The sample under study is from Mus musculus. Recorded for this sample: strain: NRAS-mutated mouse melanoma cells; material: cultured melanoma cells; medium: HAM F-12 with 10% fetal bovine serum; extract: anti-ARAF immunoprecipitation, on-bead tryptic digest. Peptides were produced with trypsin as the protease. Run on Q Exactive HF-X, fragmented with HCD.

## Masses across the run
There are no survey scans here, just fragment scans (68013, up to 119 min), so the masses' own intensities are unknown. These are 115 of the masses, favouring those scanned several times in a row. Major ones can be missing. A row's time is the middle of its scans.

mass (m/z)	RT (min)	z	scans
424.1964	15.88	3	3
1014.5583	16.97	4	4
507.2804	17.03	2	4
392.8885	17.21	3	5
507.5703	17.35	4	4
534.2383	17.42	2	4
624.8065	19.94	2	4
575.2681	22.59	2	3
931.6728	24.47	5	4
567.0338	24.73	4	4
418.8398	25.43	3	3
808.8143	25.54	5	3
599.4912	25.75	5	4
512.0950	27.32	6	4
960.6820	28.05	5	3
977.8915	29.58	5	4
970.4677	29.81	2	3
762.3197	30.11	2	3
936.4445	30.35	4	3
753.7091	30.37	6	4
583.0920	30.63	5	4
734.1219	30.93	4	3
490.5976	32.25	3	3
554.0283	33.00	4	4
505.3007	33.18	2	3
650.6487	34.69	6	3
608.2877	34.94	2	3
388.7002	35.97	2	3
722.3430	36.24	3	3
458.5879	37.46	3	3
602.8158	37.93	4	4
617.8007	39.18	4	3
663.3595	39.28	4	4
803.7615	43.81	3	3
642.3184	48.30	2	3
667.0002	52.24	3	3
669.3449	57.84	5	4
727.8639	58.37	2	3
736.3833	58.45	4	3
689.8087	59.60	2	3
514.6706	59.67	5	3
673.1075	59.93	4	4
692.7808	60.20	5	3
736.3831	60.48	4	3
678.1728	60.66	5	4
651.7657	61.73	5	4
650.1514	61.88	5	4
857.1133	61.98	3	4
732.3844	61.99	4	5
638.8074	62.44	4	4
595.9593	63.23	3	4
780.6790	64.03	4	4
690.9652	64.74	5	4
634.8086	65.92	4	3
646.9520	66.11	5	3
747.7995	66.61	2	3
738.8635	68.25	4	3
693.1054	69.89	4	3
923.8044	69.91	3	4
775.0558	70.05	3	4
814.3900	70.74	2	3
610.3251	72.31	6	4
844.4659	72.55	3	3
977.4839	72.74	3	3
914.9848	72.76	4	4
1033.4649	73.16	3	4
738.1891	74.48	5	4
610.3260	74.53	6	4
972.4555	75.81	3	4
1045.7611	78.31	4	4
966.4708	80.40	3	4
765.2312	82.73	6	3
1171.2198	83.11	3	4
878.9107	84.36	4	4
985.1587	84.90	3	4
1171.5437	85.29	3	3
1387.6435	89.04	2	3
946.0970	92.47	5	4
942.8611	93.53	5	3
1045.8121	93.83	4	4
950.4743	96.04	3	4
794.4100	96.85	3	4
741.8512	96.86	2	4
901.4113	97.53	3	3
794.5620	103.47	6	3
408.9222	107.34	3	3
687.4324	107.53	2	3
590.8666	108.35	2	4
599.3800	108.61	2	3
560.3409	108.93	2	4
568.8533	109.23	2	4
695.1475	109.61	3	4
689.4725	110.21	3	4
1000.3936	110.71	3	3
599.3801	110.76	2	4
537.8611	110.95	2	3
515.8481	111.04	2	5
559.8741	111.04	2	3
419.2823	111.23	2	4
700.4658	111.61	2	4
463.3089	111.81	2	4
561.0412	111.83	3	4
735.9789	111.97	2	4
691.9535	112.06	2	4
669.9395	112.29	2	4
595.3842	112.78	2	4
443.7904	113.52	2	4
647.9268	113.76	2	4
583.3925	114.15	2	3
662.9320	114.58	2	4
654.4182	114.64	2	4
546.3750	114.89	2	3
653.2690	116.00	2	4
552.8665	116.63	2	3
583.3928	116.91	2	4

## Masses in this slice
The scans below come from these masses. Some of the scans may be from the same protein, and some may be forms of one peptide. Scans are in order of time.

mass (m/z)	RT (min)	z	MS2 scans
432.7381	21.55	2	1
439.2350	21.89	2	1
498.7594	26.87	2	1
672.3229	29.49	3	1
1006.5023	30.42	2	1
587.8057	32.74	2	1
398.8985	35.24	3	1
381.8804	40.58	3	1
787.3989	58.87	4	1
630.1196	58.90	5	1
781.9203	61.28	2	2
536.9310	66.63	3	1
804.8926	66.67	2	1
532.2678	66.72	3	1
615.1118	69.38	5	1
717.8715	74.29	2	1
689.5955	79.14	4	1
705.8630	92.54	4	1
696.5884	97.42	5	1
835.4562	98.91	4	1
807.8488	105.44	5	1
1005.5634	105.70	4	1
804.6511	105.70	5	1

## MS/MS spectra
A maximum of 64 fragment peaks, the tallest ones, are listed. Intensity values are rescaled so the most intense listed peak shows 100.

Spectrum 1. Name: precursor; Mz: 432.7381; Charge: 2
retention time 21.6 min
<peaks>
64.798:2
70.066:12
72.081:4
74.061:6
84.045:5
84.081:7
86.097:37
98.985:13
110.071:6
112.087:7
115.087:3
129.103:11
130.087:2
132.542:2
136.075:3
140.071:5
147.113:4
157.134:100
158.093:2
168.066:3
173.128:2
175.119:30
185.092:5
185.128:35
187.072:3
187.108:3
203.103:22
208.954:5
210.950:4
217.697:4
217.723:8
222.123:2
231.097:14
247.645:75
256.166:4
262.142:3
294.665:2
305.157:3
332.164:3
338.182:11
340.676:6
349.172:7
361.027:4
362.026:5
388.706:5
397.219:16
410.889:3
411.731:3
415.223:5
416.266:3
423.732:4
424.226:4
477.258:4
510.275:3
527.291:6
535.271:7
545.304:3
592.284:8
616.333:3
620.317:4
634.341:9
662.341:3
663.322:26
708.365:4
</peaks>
Peak annotations: 175.119 (y1 +R), 338.182 (y2 +Y), 305.157 (y4++ +DR), 340.676 (y5++ +A), 397.219 (y6++ +L), 185.128 (b2 +AL), 256.166 (b3 +A), 527.291 (b5 +DR), 158.093 (y1-NH3), 477.258 (y3-NH3), 592.284 (y4-NH3), 662.341 (y5-H2O), 663.322 (y5-NH3), 332.164 (y5-NH3++), 388.706 (y6-NH3++), 157.134 (a2), 423.732 (prec-H2O++), 424.226 (prec-NH3++), 187.072 (int. AD), 86.097 (immonium L/I), 112.087 (immonium R-NH3), 136.075 (immonium Y)
Possible sequences:
1) ALADRYR (90%)
Source protein: E3 ubiquitin-protein ligase MYCBP2 (Mycbp2, Q7TPH6)

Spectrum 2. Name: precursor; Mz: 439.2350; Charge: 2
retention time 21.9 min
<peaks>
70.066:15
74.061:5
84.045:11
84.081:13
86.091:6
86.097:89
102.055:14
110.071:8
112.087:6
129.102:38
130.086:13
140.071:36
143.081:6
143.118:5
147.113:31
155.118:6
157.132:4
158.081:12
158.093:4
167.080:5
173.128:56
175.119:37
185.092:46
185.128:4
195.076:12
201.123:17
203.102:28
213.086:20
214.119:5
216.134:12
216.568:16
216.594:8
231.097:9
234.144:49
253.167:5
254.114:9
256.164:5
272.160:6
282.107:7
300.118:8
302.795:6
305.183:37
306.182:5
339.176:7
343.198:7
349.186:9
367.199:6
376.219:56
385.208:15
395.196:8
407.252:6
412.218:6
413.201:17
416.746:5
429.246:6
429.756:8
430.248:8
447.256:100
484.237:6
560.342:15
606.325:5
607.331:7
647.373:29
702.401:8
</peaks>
Peak annotations: 147.113 (y1 +K), 234.144 (y2 +S), 305.183 (y3 +A), 376.219 (y4 +A), 447.256 (y5 +A), 560.342 (y6 +L), 647.373 (y7 +S), 231.097 (b2 +ET), 129.102 (y1-H2O), 130.086 (y1-NH3), 216.134 (y2-H2O), 429.246 (y5-H2O), 272.160 (y6-NH3++), 213.086 (b2-H2O), 300.118 (b3-H2O), 413.201 (b4-H2O), 484.237 (b5-H2O), 102.055 (a1), 203.102 (a2), 143.081 (int. AA), 157.132 (int. LA-CO), 173.128 (int. SL-CO), 185.128 (int. LA), 201.123 (int. SL), 214.119 (int. AAA), 256.164 (int. LAA), 343.198 (int. SLAA), 74.061 (immonium T), 84.045 (immonium E-H2O), 84.081 (immonium K-NH3), 86.097 (immonium L/I)
Possible sequences:
1) ETSLAAASK (99%)
Source protein: E3 ubiquitin-protein ligase MYCBP2 (Mycbp2, Q7TPH6)

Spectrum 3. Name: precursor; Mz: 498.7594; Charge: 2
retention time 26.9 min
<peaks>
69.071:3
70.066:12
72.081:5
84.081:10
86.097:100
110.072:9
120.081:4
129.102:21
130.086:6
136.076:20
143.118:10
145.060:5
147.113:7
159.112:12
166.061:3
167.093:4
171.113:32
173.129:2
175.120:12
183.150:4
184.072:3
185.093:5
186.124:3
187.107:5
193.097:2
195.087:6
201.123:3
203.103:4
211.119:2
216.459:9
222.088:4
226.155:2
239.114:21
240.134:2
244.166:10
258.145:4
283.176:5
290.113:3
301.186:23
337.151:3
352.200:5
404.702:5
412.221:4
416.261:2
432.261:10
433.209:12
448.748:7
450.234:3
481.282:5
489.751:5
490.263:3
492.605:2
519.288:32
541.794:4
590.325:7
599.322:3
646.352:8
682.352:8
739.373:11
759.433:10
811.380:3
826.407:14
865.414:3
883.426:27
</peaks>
Peak annotations: 175.120 (y1 +R), 519.288 (y5), 682.352 (y6 +Y), 739.373 (y7 +G), 826.407 (y8 +S), 883.426 (y9 +G), 171.113 (b2 +IG), 258.145 (b3 +S), 404.702 (y8-H2O++), 865.414 (y9-H2O), 433.209 (y9-H2O++), 240.134 (b3-H2O), 143.118 (a2), 489.751 (prec-H2O++), 145.060 (int. GS), 173.129 (int. TV-CO), 201.123 (int. TV), 72.081 (immonium V), 86.097 (immonium L/I), 136.076 (immonium Y)
Possible sequences:
1) IGSGYSGTVR (99%)
Source protein: E3 ubiquitin-protein ligase MYCBP2 (Mycbp2, Q7TPH6)
Probable co-eluting peptide: THLTELQR/2 at m/z 499.27, with 239.114 (b2), 352.200 (b3), 416.261 (y3), 646.352 (y5), 759.433 (y6)

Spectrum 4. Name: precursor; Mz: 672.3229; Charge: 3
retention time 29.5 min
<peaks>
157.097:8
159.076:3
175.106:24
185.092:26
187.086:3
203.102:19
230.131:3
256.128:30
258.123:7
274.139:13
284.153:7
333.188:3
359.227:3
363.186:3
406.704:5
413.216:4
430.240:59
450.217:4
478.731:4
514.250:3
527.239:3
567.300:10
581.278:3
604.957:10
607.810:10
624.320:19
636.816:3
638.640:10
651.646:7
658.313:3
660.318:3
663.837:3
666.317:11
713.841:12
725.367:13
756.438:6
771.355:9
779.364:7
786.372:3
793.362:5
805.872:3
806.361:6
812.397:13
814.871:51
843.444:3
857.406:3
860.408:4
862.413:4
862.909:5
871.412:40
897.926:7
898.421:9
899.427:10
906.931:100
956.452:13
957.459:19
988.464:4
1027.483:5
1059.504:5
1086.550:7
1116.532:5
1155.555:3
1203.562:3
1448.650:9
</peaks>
Peak annotations: 333.188 (y3 +ASR), 430.240 (y4 +P), 567.300 (y5 +H), 284.153 (y5++), 624.320 (y6 +G), 725.367 (y7 +T), 363.186 (y7++), 812.397 (y8 +S), 406.704 (y8++), 899.427 (y9 +S), 450.217 (y9++), 956.452 (y10 +G), 478.731 (y10++), 1027.483 (y11 +A), 514.250 (y11++), 1155.555 (y12 +Q), 713.841 (y14++ +RD), 771.355 (y15++ +D), 814.871 (y16++ +S), 871.412 (y17++ +L), 581.278 (y17+++), 906.931 (y18++ +A), 604.957 (y18+++), 957.459 (y19++ +T), 638.640 (y19+++), 203.102 (b2 +TT), 274.139 (b3 +A), 860.408 (b8), 988.464 (b9 +Q), 1059.504 (b10 +A), 1116.532 (b11 +G), 1203.562 (b12 +S), 1448.650 (b15 +STG), 793.362 (b16++ +H), 413.216 (y4-NH3), 805.872 (y16-H2O++), 806.361 (y16-NH3++), 862.413 (y17-H2O++), 897.926 (y18-H2O++), 898.421 (y18-NH3++), 185.092 (b2-H2O), 256.128 (b3-H2O), 175.106 (a2), 666.317 (prec-H2O+++), 159.076 (int. TG), 862.909 (y17-H2O++ iso1)
Possible sequences:
1) TTALSDRDQAGSSTGHPASR (99%)
Source protein: E3 ubiquitin-protein ligase MYCBP2 (Mycbp2, Q7TPH6)

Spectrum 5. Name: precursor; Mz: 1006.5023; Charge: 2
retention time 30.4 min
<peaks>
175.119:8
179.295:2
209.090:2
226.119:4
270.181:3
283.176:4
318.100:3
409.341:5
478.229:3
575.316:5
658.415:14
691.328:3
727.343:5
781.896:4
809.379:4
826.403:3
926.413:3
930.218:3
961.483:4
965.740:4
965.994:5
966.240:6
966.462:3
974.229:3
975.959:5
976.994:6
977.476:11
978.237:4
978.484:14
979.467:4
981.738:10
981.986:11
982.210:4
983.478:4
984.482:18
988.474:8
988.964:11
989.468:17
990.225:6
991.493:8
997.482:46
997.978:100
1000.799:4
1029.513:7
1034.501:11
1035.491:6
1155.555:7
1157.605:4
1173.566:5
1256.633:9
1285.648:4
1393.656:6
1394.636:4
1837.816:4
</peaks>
Peak annotations: 175.119 (y1 +R), 727.343 (y6), 977.476 (y8 +HI), 1034.501 (y9 +G), 478.229 (b5), 978.484 (b10), 1285.648 (b13 +GHI), 781.896 (b15++ +YN), 1173.566 (y10-NH3), 961.483 (b10-NH3), 1155.555 (b12-NH3), 997.482 (prec-H2O++), 997.978 (prec-NH3++)
Possible sequences:
1) IGSGYSGTVRGHIYNSTSR (90%)
Source protein: E3 ubiquitin-protein ligase MYCBP2 (Mycbp2, Q7TPH6)

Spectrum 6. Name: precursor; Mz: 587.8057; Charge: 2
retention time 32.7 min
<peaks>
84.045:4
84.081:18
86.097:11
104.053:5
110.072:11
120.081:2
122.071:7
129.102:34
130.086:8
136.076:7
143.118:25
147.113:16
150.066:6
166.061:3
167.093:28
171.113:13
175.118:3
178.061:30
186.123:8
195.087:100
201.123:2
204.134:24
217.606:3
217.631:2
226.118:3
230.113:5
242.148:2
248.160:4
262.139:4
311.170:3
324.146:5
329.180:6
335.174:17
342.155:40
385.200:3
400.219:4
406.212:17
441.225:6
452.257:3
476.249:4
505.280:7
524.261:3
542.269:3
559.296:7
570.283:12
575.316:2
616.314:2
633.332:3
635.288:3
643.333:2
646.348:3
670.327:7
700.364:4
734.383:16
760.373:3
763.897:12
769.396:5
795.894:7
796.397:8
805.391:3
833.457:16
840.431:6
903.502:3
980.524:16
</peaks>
Peak annotations: 147.113 (y1 +K), 204.134 (y2 +G), 335.174 (y3 +M), 406.212 (y4 +A), 505.280 (y5 +V), 633.332 (y6 +Q), 734.383 (y7 +T), 833.457 (y8 +V), 980.524 (y9 +F), 559.296 (y10++ +H), 195.087 (b2 +GH), 342.155 (b3 +F), 441.225 (b4 +V), 542.269 (b5 +T), 670.327 (b6 +Q), 769.396 (b7 +V), 385.200 (b7++), 840.431 (b8 +A), 129.102 (y1-H2O), 130.086 (y1-NH3), 186.123 (y2-H2O), 616.314 (y6-NH3), 324.146 (b3-H2O), 524.261 (b5-H2O), 167.093 (a2), 143.118 (int. VA-CO), 171.113 (int. VA), 201.123 (int. VT), 230.113 (int. TQ), 311.170 (int. VTQ-H2O), 329.180 (int. VTQ), 400.219 (int. TQVA), 476.249 (int. FVTQ), 84.045 (immonium Q-NH3), 84.081 (immonium K-NH3), 104.053 (immonium M), 110.072 (immonium H), 120.081 (immonium F)
Possible sequences:
1) GHFVTQVAMGK (99%)
Source protein: E3 ubiquitin-protein ligase MYCBP2 (Mycbp2, Q7TPH6)

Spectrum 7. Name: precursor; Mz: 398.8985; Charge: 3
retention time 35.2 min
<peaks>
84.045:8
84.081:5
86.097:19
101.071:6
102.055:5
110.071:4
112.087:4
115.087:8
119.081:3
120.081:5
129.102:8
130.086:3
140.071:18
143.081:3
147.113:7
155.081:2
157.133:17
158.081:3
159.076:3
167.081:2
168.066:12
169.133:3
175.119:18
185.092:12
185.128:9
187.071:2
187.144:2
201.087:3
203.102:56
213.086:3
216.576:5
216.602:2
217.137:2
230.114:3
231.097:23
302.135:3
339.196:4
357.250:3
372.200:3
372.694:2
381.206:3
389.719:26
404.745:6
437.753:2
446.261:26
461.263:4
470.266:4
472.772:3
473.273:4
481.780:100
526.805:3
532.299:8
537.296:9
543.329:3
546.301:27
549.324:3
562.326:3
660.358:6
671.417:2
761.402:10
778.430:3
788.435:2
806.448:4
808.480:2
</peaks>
Peak annotations: 147.113 (y1 +K), 357.250 (y3 +PL), 543.329 (y4 +W), 671.417 (y5 +K), 808.480 (y6 +H), 404.745 (y6++), 470.266 (y7++ +M), 526.805 (y8++ +L), 562.326 (y9++ +A), 143.081 (b2 +AA), 129.102 (y1-H2O), 130.086 (y1-NH3), 115.087 (a2), 84.081 (immonium K-NH3), 86.097 (immonium L/I), 110.071 (immonium H)
Possible sequences:
1) AALMHKWPLK (90%)
Source protein: E3 ubiquitin-protein ligase MYCBP2 (Mycbp2, Q7TPH6)

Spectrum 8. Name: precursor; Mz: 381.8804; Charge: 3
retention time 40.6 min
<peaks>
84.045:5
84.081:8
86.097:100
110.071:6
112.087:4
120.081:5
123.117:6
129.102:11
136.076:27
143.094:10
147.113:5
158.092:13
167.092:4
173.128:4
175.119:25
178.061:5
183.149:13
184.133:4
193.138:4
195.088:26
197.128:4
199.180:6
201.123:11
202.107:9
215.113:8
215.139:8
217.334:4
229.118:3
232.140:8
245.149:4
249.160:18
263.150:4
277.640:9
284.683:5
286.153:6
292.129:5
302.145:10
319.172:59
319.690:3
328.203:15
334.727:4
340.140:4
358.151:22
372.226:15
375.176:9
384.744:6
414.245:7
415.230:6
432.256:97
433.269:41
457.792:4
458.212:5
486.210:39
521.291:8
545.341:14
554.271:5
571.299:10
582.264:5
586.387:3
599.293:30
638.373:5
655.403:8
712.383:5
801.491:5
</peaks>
Peak annotations: 175.119 (y1 +R), 232.140 (y2 +G), 319.172 (y3 +S), 432.256 (y4 +L), 545.341 (y5 +L), 195.088 (b2 +GH), 358.151 (b3 +Y), 486.210 (b4 +Q), 599.293 (b5 +L), 712.383 (b6 +L), 158.092 (y1-NH3), 215.113 (y2-NH3), 302.145 (y3-NH3), 414.245 (y4-H2O), 415.230 (y4-NH3), 384.744 (y7-H2O++), 340.140 (b3-H2O), 582.264 (b5-NH3), 167.092 (a2), 458.212 (a4), 571.299 (a5), 173.128 (int. LS-CO), 201.123 (int. LS), 292.129 (int. YQ), 84.045 (immonium Q-NH3), 86.097 (immonium L/I), 110.071 (immonium H), 112.087 (immonium R-NH3), 136.076 (immonium Y)
Possible sequences:
1) GHYQLLLSGR (99%)
Source protein: E3 ubiquitin-protein ligase MYCBP2 (Mycbp2, Q7TPH6)

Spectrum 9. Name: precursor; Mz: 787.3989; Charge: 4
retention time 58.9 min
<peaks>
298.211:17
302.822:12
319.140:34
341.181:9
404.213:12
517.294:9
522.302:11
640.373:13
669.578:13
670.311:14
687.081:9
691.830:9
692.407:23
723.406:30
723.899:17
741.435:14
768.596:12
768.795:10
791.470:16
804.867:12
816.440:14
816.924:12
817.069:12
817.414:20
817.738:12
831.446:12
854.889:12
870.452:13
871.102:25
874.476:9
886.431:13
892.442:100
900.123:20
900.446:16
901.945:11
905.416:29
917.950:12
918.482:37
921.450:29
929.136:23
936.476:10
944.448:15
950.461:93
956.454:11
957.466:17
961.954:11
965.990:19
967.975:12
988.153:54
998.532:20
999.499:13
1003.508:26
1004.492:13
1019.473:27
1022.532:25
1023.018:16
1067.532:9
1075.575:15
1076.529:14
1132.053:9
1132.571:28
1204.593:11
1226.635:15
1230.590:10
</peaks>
Peak annotations: 522.302 (y4), 692.407 (y6 +GI), 791.470 (y7 +V), 1075.575 (y9 +HM[+15.9949]), 1204.593 (y10 +E), 723.406 (y12++ +LK), 816.440 (y14++ +AD), 967.975 (y17++ +TSD), 1003.508 (y18++ +A), 1067.532 (y19++ +K), 1132.053 (y20++ +E), 817.069 (y22+++ +GE), 892.442 (y24+++ +PE), 921.450 (y25+++ +S), 950.461 (y26+++ +S), 988.153 (y27+++ +L), 298.211 (b3 +ALL), 691.830 (b14-H2O++)
Possible sequences:
1) ALLSSPEGEEKATSDADLKEHM[+15.9949]VGIIFSR (99%)
Source protein: a variant or close relative of E3 ubiquitin-protein ligase MYCBP2 (Mycbp2, Q7TPH6)

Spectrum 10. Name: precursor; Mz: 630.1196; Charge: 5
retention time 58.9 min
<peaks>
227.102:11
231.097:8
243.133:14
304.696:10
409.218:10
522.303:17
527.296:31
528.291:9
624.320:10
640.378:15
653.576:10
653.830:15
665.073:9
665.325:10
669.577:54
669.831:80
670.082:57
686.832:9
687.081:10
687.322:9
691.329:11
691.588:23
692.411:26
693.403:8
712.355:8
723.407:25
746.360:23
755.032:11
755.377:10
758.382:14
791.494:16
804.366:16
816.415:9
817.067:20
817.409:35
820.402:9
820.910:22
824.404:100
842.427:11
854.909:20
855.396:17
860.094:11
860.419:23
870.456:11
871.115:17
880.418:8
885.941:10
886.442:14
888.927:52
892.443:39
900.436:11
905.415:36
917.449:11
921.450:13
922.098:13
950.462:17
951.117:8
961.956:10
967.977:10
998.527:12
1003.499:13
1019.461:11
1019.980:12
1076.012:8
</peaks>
Same neutral mass as scan 9, at another charge and at about the same time. Recurring here: scan 9's y6, y12++, y17++, y18++, y22+++, y24+++, y25+++ and y26+++.
Peak annotations: 409.218 (y3 +FSR), 522.303 (y4 +I), 692.411 (y6 +GI), 723.407 (y12++), 917.449 (y16++), 967.977 (y17++ +T), 1003.499 (y18++ +A), 817.067 (y22+++), 860.094 (y23+++ +E), 892.443 (y24+++ +P), 921.450 (y25+++ +S), 950.462 (y26+++ +S), 691.329 (b20+++), 817.409 (y22+++ iso1)
Possible sequences:
1) ALLSSPEGEEKATSDADLKEHM[+15.9949]VGIIFSR (90%)
Source protein: a variant or close relative of E3 ubiquitin-protein ligase MYCBP2 (Mycbp2, Q7TPH6)

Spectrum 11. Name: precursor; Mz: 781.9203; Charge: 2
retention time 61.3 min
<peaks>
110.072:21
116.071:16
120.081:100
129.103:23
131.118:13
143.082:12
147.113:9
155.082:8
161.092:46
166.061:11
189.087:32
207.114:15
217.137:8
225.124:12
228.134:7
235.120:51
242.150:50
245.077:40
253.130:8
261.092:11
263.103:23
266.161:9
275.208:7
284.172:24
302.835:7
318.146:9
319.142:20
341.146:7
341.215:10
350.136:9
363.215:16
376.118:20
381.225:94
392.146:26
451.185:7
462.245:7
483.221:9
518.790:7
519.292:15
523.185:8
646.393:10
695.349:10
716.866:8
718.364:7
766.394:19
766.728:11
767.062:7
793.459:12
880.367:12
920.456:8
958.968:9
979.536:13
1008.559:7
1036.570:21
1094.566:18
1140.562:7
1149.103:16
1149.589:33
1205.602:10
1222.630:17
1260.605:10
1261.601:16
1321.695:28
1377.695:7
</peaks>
Peak annotations: 147.113 (y1 +K), 275.208 (y2 +K), 646.393 (y6), 793.459 (y7 +F), 979.536 (y8 +W), 1094.566 (y9 +D), 1222.630 (y10 +Q), 1321.695 (y11 +V), 242.150 (b2 +IQ), 341.215 (b3 +V), 129.103 (y1-H2O), 1205.602 (y10-NH3), 716.866 (y12-NH3++), 225.124 (b2-NH3), 120.081 (immonium F)
Possible sequences:
1) IQVQDWFSNGIKK (99%)
Source protein: E3 ubiquitin-protein ligase MYCBP2 (Mycbp2, Q7TPH6)

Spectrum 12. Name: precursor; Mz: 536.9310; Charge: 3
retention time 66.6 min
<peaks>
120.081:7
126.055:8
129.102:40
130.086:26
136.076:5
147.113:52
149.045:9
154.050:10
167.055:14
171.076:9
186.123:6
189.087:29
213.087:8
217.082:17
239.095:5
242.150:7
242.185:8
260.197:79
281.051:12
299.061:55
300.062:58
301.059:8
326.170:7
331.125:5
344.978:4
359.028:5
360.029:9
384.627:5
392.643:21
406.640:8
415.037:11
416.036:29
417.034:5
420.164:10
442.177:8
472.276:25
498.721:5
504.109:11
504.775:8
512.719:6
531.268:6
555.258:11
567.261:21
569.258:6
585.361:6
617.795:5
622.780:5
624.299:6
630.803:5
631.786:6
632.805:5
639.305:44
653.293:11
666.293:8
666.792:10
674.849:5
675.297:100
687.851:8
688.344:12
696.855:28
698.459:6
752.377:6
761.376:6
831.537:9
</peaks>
Peak annotations: 147.113 (y1 +K), 260.197 (y2 +I), 472.276 (y4 +PD), 585.361 (y5 +I), 696.855 (y12++), 761.376 (y13++ +E), 217.082 (b2 +SE), 331.125 (b3 +N), 129.102 (y1-H2O), 130.086 (y1-NH3), 242.185 (y2-H2O), 687.851 (y12-H2O++), 688.344 (y12-NH3++), 752.377 (y13-H2O++), 189.087 (a2), 326.170 (int. IPD)
Possible sequences:
1) SENVENTVIIPDIK + a calcium ion in place of two protons (+37.947 Da) (site open) (90%)
Source protein: E3 ubiquitin-protein ligase MYCBP2 (Mycbp2, Q7TPH6)

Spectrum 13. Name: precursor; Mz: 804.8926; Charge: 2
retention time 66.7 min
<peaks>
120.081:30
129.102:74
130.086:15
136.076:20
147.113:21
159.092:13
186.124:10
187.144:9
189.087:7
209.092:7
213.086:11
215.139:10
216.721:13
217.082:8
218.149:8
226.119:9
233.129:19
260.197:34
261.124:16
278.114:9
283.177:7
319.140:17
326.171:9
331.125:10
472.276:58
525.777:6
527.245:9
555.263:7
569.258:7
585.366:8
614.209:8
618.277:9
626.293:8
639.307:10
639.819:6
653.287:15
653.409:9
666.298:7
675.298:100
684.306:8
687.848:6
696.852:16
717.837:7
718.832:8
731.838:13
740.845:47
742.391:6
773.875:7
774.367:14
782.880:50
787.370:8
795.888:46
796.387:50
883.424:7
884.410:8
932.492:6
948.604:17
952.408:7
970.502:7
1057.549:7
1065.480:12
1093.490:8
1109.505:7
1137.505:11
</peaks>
Peak annotations: 147.113 (y1 +K), 260.197 (y2 +I), 472.276 (y4 +PD), 585.366 (y5 +I), 696.852 (y12++), 217.082 (b2 +SE), 331.125 (b3 +N), 1137.505 (b10), 129.102 (y1-H2O), 130.086 (y1-NH3), 687.848 (y12-H2O++), 189.087 (a2), 795.888 (prec-H2O++), 796.387 (prec-NH3++), 326.171 (int. IPD)
Possible sequences:
1) SENVENTVIIPDIK plus a calcium ion in place of two protons (+37.947 Da), site not determined (40%)
Source protein: E3 ubiquitin-protein ligase MYCBP2 (Mycbp2, Q7TPH6), if the peptide is right

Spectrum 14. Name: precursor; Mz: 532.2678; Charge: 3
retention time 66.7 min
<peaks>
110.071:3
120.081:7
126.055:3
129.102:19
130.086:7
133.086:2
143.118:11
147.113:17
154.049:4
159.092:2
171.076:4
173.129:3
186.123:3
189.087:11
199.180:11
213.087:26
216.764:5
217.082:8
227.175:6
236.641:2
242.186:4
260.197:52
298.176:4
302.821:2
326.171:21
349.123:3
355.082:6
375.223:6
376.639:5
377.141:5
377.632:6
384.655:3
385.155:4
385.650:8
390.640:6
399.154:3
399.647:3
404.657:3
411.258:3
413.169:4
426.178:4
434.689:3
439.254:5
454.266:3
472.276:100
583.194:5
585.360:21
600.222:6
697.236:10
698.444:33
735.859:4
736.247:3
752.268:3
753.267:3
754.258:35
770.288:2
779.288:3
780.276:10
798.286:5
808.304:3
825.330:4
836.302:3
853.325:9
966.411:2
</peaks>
Relative to scan 12, the neutral mass is about 13.99 Da lighter. The peaks in common include scan 12's b2, y1, y2, y4 and y5.
Peak annotations: 147.113 (y1 +K), 260.197 (y2 +I), 375.223 (y3 +D), 472.276 (y4 +P), 236.641 (y4++), 585.360 (y5 +I), 698.444 (y6 +I), 217.082 (b2 +SE), 583.194 (b5 +NVE[+23.9581]), 697.236 (b6 +N), 798.286 (b7 +T), 129.102 (y1-H2O), 130.086 (y1-NH3), 242.186 (y2-H2O), 454.266 (y4-H2O), 413.169 (b4-NH3), 780.276 (b7-H2O), 189.087 (a2), 770.288 (a7), 199.180 (int. II-CO), 213.087 (int. PD), 227.175 (int. II), 326.171 (int. IPD), 439.254 (int. IIPD)
Possible sequences:
1) SENVENTVIIPDIK and an aluminium ion in place of three protons (+23.958 Da), position not fixed by the fragments (90%)
Source protein: E3 ubiquitin-protein ligase MYCBP2 (Mycbp2, Q7TPH6)

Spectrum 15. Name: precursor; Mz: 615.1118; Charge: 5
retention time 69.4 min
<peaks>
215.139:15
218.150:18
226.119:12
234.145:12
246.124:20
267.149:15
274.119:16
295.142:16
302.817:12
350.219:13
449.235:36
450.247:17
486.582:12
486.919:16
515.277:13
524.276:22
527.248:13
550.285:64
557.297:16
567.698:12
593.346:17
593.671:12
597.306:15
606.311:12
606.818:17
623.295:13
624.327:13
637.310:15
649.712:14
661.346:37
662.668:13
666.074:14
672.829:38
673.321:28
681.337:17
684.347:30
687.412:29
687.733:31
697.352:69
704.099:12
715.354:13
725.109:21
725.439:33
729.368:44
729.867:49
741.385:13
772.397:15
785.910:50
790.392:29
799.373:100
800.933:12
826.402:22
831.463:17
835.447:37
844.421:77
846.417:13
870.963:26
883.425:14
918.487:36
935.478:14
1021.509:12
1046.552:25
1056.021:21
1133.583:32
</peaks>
Peak annotations: 234.145 (y2 +SK), 449.235 (y5 +GSA), 550.285 (y6 +T), 697.352 (y7 +F), 844.421 (y8 +F), 350.219 (b3 +IVH), 637.310 (b12++), 672.829 (b13++ +A), 729.368 (b14++ +L), 486.582 (b14+++), 785.910 (b15++ +L), 524.276 (b15+++), 835.447 (b16++ +V), 557.297 (b16+++), 870.963 (b17++ +A), 935.478 (b18++ +E), 1021.509 (b20++ +DG), 681.337 (b20+++), 1056.021 (b21-H2O++), 486.919 (b14+++ iso1), 729.867 (b14++ iso1)
Possible sequences:
1) IVHFSVGHDGSHALLVAEDGSVFFTGSASK (90%)
Source protein: E3 ubiquitin-protein ligase MYCBP2 (Mycbp2, Q7TPH6)

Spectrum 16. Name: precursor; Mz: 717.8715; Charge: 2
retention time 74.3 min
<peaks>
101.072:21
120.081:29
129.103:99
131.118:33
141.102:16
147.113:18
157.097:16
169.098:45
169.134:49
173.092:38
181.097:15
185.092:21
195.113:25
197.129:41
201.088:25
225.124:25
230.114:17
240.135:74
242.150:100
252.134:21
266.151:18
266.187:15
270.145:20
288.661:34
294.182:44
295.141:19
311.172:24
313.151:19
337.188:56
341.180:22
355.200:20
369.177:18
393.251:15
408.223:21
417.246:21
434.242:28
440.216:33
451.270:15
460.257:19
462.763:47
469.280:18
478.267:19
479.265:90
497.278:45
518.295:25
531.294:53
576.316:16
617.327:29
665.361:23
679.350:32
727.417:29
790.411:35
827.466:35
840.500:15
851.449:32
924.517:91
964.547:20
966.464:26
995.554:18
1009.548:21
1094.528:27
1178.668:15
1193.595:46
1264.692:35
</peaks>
Against scan 11, the neutral mass is about 128.10 Da lighter. Shared peaks include that scan's b2 and y1. Shifted by that mass: that scan's y6 to 518.295 (y5 here), y7 to 665.361 (y6 here), y8 to 851.449 (y7 here), y9 to 966.464 (y8 here), y10 to 1094.528 (y9 here).
Peak annotations: 147.113 (y1 +K), 518.295 (y5), 665.361 (y6 +F), 851.449 (y7 +W), 966.464 (y8 +D), 1094.528 (y9 +Q), 1193.595 (y10 +V), 242.150 (b2 +IQ), 469.280 (b4 +VQ), 129.103 (y1-H2O), 225.124 (b2-NH3), 451.270 (b4-H2O), 101.072 (immonium Q), 120.081 (immonium F)
Possible sequences:
1) IQVQDWFSNGIK (99%)
Source protein: E3 ubiquitin-protein ligase MYCBP2 (Mycbp2, Q7TPH6)

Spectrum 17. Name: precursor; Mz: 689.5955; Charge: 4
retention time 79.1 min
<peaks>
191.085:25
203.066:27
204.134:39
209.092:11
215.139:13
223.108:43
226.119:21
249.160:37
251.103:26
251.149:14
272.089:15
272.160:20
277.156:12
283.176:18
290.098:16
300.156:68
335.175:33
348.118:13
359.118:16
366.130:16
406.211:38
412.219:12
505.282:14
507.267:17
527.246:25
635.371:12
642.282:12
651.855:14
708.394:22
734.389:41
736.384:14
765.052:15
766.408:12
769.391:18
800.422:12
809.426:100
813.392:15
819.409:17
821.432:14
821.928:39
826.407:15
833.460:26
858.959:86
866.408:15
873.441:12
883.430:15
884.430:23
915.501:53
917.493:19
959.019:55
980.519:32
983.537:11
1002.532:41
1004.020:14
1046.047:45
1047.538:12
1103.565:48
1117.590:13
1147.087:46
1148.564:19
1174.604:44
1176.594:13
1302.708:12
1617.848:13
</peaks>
Relative to scan 6, this peptide measures about 1580.76 Da heavier. Recurring here: scan 6's y2, y3, y4, y5, y7, y8 and y9.
Peak annotations: 204.134 (y2 +GK), 335.175 (y3 +M), 406.211 (y4 +A), 505.282 (y5 +V), 734.389 (y7 +TQ), 833.460 (y8 +V), 980.519 (y9 +F), 1117.590 (y10 +H), 1174.604 (y11 +G), 1302.708 (y12 +K), 651.855 (y12++), 708.394 (y13++ +L), 1617.848 (y15 +SD), 809.426 (y15++), 858.959 (y16++ +V), 915.501 (y17++ +L), 959.019 (y18++ +S), 1002.532 (y19++ +S), 1046.047 (y20++ +S), 1103.565 (y21++ +D), 1147.087 (y22++ +S), 765.052 (y22+++), 819.409 (y23+++ +Y), 300.156 (b3 +DAI), 800.422 (y15-H2O++), 272.160 (a3), 203.066 (int. SD), 223.108 (int. YS-CO), 249.160 (int. IY-CO), 251.103 (int. YS), 272.089 (int. SDS-H2O), 277.156 (int. IY), 290.098 (int. SDS), 348.118 (int. YSD-H2O), 366.130 (int. YSD)
Possible sequences:
1) DAIYSDSSSLVSDLKGHFVTQVAMGK (99%)
Source protein: E3 ubiquitin-protein ligase MYCBP2 (Mycbp2, Q7TPH6)

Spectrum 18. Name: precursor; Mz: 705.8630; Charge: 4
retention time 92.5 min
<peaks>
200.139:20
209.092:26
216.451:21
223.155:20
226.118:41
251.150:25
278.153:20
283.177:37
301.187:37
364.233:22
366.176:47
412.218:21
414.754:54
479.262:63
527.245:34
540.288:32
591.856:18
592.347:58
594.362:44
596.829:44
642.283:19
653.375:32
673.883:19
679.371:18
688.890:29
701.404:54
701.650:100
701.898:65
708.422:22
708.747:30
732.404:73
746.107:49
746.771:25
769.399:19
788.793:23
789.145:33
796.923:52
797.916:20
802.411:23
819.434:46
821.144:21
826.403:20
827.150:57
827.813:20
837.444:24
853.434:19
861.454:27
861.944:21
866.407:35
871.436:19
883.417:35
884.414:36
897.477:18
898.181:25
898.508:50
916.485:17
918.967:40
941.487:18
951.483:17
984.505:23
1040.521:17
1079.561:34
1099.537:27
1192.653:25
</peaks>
Peak annotations: 278.153 (y2 +MK), 1079.561 (y10), 540.288 (y10++), 1192.653 (y11 +L), 596.829 (y11++), 653.375 (y12++ +I), 688.890 (y13++ +A), 732.404 (y14++ +S), 796.923 (y15++ +E), 861.454 (y16++ +E), 918.967 (y17++ +D), 366.176 (b3 +DLH), 479.262 (b4 +I), 592.347 (b5 +I), 679.371 (b6 +S), 837.444 (b8 +TG), 984.505 (b9 +F), 1099.537 (b10 +D), 871.436 (b16++), 819.434 (b8-H2O), 364.233 (int. LHI)
Possible sequences:
1) DLHIISTGFDEESAILGAGREFALMK (99%)
Source protein: E3 ubiquitin-protein ligase MYCBP2 (Mycbp2, Q7TPH6)

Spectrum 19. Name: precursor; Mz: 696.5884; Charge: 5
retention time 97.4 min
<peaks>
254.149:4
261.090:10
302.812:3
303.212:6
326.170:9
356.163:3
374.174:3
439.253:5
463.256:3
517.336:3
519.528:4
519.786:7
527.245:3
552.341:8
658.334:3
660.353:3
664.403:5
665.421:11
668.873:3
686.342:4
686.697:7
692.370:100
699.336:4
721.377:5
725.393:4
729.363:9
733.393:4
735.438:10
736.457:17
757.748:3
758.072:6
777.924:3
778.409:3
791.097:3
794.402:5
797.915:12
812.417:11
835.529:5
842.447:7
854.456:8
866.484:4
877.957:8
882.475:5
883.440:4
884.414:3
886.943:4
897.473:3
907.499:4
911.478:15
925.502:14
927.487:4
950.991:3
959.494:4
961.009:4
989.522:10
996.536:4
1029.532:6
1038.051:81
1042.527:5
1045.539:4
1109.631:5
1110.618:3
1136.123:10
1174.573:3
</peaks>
Peak annotations: 303.212 (y2 +KR), 668.873 (y10++), 733.393 (y11++ +E), 797.915 (y12++ +E), 854.456 (y13++ +I), 911.478 (y14++ +N), 961.009 (y15++ +V), 989.522 (y16++ +G), 1038.051 (y17++ +P), 692.370 (y17+++), 725.393 (y18+++ +V), 757.748 (y19+++ +P), 261.090 (b2 +EM), 374.174 (b3 +I), 699.336 (b6 +PLD), 812.417 (b7 +L), 925.502 (b8 +L), 1109.631 (b10 +LA), 660.353 (y10-NH3++), 1029.532 (y17-NH3++), 356.163 (b3-H2O), 794.402 (b7-H2O), 907.499 (b8-H2O), 254.149 (int. VPG), 326.170 (int. PLD), 439.253 (int. IPLD), 552.341 (int. PLDLL), 665.421 (int. PLDLLL)
Possible sequences:
1) EMIPLDLLLAVPVPGVNIEEHLQLRQEEKR (99%)
Source protein: E3 ubiquitin-protein ligase MYCBP2 (Mycbp2, Q7TPH6)

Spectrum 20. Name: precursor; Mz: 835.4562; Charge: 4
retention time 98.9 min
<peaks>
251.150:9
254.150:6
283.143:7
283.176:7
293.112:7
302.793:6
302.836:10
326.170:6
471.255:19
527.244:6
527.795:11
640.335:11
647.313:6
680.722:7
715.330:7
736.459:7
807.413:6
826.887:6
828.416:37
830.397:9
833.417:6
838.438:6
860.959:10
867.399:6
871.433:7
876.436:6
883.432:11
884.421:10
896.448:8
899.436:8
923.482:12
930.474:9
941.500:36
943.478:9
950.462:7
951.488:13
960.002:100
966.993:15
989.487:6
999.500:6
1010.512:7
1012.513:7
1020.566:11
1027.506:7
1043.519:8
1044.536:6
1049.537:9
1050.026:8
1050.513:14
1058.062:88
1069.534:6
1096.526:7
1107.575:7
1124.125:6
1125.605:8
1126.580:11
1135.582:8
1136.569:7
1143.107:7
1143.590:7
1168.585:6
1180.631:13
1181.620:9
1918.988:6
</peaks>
Peak annotations: 1180.631 (y9), 833.417 (y13++), 1918.988 (y16 +PGV), 960.002 (y16++), 640.335 (y16+++), 1058.062 (y18++ +PV), 1107.575 (y19++ +V), 1143.107 (y20++ +A), 715.330 (b6), 828.416 (b7 +L), 941.500 (b8 +L), 1125.605 (b10 +LA), 951.488 (y16-NH3++), 1049.537 (y18-NH3++), 326.170 (b3-CH4SO), 923.482 (b8-H2O), 251.150 (int. HL), 254.150 (int. VPG)
Possible sequences:
1) EM[+15.9949]IPLDLLLAVPVPGVNIEEHLQLRQEEK (90%)
Source protein: E3 ubiquitin-protein ligase MYCBP2 (Mycbp2, Q7TPH6)

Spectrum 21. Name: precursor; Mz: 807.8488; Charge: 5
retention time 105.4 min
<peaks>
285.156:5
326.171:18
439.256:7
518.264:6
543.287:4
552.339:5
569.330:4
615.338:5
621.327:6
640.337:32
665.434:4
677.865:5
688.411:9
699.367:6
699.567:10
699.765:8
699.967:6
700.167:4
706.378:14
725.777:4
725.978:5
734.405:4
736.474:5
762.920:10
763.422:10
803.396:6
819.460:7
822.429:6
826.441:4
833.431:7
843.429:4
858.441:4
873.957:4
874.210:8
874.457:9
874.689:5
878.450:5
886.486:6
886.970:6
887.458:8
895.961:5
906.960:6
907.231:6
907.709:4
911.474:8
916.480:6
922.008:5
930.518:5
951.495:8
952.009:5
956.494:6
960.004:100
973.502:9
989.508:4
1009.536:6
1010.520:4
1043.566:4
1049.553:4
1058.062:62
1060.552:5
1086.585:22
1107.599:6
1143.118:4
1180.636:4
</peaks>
Relative to scan 20, this peptide measures about 696.41 Da heavier. The peaks in common include scan 20's y9, y13++, y16++, y16+++, y18++, y19++ and y20++.
Peak annotations: 1180.636 (y9), 833.431 (y13++), 911.474 (y15++ +GV), 960.004 (y16++ +P), 640.337 (y16+++), 1009.536 (y17++ +V), 1058.062 (y18++ +P), 1107.599 (y19++ +V), 1143.118 (y20++ +A), 569.330 (b6), 973.502 (b9 +KEM[+15.9949]), 1086.585 (b10 +I), 706.378 (b13++ +PLD), 762.920 (b14++ +L), 819.460 (b15++ +L), 873.957 (y14-H2O++), 874.457 (y14-NH3++), 951.495 (y16-NH3++), 1049.553 (y18-NH3++), 326.171 (int. PLD), 439.256 (int. IPLD), 518.264 (int. KEM[+15.9949]I), 552.339 (int. PLDLL), 763.422 (b14++ iso1)
Possible sequences:
1) GILDAVKEM[+15.9949]IPLDLLLAVPVPGVNIEEHLQLRQEEK (90%)
Source protein: E3 ubiquitin-protein ligase MYCBP2 (Mycbp2, Q7TPH6)

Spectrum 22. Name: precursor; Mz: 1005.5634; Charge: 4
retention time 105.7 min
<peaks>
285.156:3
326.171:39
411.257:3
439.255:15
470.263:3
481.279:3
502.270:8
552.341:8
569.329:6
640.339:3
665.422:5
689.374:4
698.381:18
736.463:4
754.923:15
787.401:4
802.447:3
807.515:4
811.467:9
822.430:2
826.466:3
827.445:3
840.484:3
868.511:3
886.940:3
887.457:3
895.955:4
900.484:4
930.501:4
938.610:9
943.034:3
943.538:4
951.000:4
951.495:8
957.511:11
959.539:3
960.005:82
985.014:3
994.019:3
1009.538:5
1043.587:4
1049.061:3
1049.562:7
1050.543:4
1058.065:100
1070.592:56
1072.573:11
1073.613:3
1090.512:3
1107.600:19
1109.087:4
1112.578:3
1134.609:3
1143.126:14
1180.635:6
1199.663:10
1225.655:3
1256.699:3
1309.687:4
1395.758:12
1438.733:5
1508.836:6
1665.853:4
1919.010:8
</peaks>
Relative to scan 21, the neutral mass is about 15.98 Da lighter. Shared peaks include scan 21's b6, y9, y16++, y16+++, y17++, y18++, y19++ and y20++. Shifted by that mass, divided by the ion's charge: that scan's b9 to 957.511, b10 to 1070.592, b13++ to 698.381, b14++ to 754.923, b15++ to 811.467.
Peak annotations: 802.447 (y6), 930.501 (y7 +Q), 1043.587 (y8 +L), 1180.635 (y9 +H), 1309.687 (y10 +E), 1438.733 (y11 +E), 1665.853 (y13 +NI), 1919.010 (y16 +PGV), 960.005 (y16++), 640.339 (y16+++), 1009.538 (y17++ +V), 1058.065 (y18++ +P), 1107.600 (y19++ +V), 1143.126 (y20++ +A), 1199.663 (y21++ +L), 470.263 (b5), 569.329 (b6 +V), 826.466 (b8 +KE), 957.511 (b9 +M), 1070.592 (b10 +I), 1395.758 (b13 +PLD), 698.381 (b13++), 1508.836 (b14 +L), 754.923 (b14++), 811.467 (b15++ +L), 951.000 (y16-H2O++), 951.495 (y16-NH3++), 1049.061 (y18-H2O++), 1049.562 (y18-NH3++), 1134.609 (y20-NH3++), 689.374 (b13-H2O++), 326.171 (int. PLD), 439.255 (int. IPLD), 481.279 (int. PGVNI), 502.270 (int. KEMI), 552.341 (int. PLDLL), 665.422 (int. PLDLLL)
Possible sequences:
1) GILDAVKEMIPLDLLLAVPVPGVNIEEHLQLRQEEK (99%)
Source protein: E3 ubiquitin-protein ligase MYCBP2 (Mycbp2, Q7TPH6)

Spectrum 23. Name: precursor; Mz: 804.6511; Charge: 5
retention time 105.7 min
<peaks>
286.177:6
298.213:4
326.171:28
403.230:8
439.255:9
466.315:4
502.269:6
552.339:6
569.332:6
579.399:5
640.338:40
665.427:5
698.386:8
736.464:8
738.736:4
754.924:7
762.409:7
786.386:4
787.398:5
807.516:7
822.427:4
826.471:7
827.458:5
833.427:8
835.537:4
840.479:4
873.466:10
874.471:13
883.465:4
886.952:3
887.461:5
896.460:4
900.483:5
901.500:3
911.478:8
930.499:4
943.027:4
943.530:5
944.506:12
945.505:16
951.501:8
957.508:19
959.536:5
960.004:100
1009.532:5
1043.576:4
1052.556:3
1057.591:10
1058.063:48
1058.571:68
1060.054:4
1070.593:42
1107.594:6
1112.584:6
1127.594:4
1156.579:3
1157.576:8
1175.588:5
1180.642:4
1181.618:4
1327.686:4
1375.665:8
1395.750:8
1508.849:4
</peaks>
Same neutral mass as scan 22, in a different charge state and at about the same time. Recurring here: scan 22's y7, y8, y9, y16++, y16+++, y17++, y18++ and y19++.
Peak annotations: 930.499 (y7), 1043.576 (y8 +L), 1180.642 (y9 +H), 833.427 (y13++), 911.478 (y15++ +GV), 960.004 (y16++ +P), 640.338 (y16+++), 1009.532 (y17++ +V), 1058.063 (y18++ +P), 1107.594 (y19++ +V), 738.736 (y19+++), 762.409 (y20+++ +A), 569.332 (b6), 826.471 (b8 +KE), 957.508 (b9 +M), 1070.593 (b10 +I), 1395.750 (b13 +PLD), 698.386 (b13++), 1508.849 (b14 +L), 754.924 (b14++), 951.501 (y16-NH3++), 298.213 (int. LLA), 326.171 (int. PLD), 439.255 (int. IPLD), 502.269 (int. KEMI), 552.339 (int. PLDLL), 665.427 (int. PLDLLL), 1058.571 (y18++ iso1)
Possible sequences:
1) GILDAVKEMIPLDLLLAVPVPGVNIEEHLQLRQEEK (90%)
Source protein: E3 ubiquitin-protein ligase MYCBP2 (Mycbp2, Q7TPH6)

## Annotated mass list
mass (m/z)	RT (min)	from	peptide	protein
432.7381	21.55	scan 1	ALADRYR	Mycbp2
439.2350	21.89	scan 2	ETSLAAASK	Mycbp2
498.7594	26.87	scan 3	IGSGYSGTVR	Mycbp2
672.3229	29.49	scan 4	TTALSDRDQAGSSTGHPASR	Mycbp2
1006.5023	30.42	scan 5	IGSGYSGTVRGHIYNSTSR	Mycbp2
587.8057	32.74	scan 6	GHFVTQVAMGK	Mycbp2
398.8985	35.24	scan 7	AALMHKWPLK	Mycbp2
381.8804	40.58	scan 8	GHYQLLLSGR	Mycbp2
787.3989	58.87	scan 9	ALLSSPEGEEKATSDADLKEHM[+15.9949]VGIIFSR	a variant or close relative of Mycbp2
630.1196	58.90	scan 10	ALLSSPEGEEKATSDADLKEHM[+15.9949]VGIIFSR	a variant or close relative of Mycbp2
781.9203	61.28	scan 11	IQVQDWFSNGIKK	Mycbp2
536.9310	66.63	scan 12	SENVENTVIIPDIK with a calcium ion in place of two protons (+37.947 Da); the site is not settled	Mycbp2
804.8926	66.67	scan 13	SENVENTVIIPDIK with a calcium ion in place of two protons (+37.947 Da) (unlocalised) (only a guess)	Mycbp2, if the peptide is right
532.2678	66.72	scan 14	SENVENTVIIPDIK + an aluminium ion in place of three protons (+23.958 Da) (site open)	Mycbp2
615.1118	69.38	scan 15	IVHFSVGHDGSHALLVAEDGSVFFTGSASK	Mycbp2
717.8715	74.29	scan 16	IQVQDWFSNGIK	Mycbp2
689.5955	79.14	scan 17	DAIYSDSSSLVSDLKGHFVTQVAMGK	Mycbp2
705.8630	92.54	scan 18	DLHIISTGFDEESAILGAGREFALMK	Mycbp2
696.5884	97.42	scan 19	EMIPLDLLLAVPVPGVNIEEHLQLRQEEKR	Mycbp2
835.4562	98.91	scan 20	EM[+15.9949]IPLDLLLAVPVPGVNIEEHLQLRQEEK	Mycbp2
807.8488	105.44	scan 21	GILDAVKEM[+15.9949]IPLDLLLAVPVPGVNIEEHLQLRQEEK	Mycbp2
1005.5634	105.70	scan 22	GILDAVKEMIPLDLLLAVPVPGVNIEEHLQLRQEEK	Mycbp2
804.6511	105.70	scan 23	GILDAVKEMIPLDLLLAVPVPGVNIEEHLQLRQEEK	Mycbp2

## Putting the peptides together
- Scans 1, 2, 3, 4, 5, 6, 7, 8, 9, 10, 11, 12, 14, 15, 16, 17, 18, 19, 20, 21, 22 and 23: 18 peptides of E3 ubiquitin-protein ligase MYCBP2 (Mycbp2, Q7TPH6) or of its close relatives. Scan 13 may belong here too.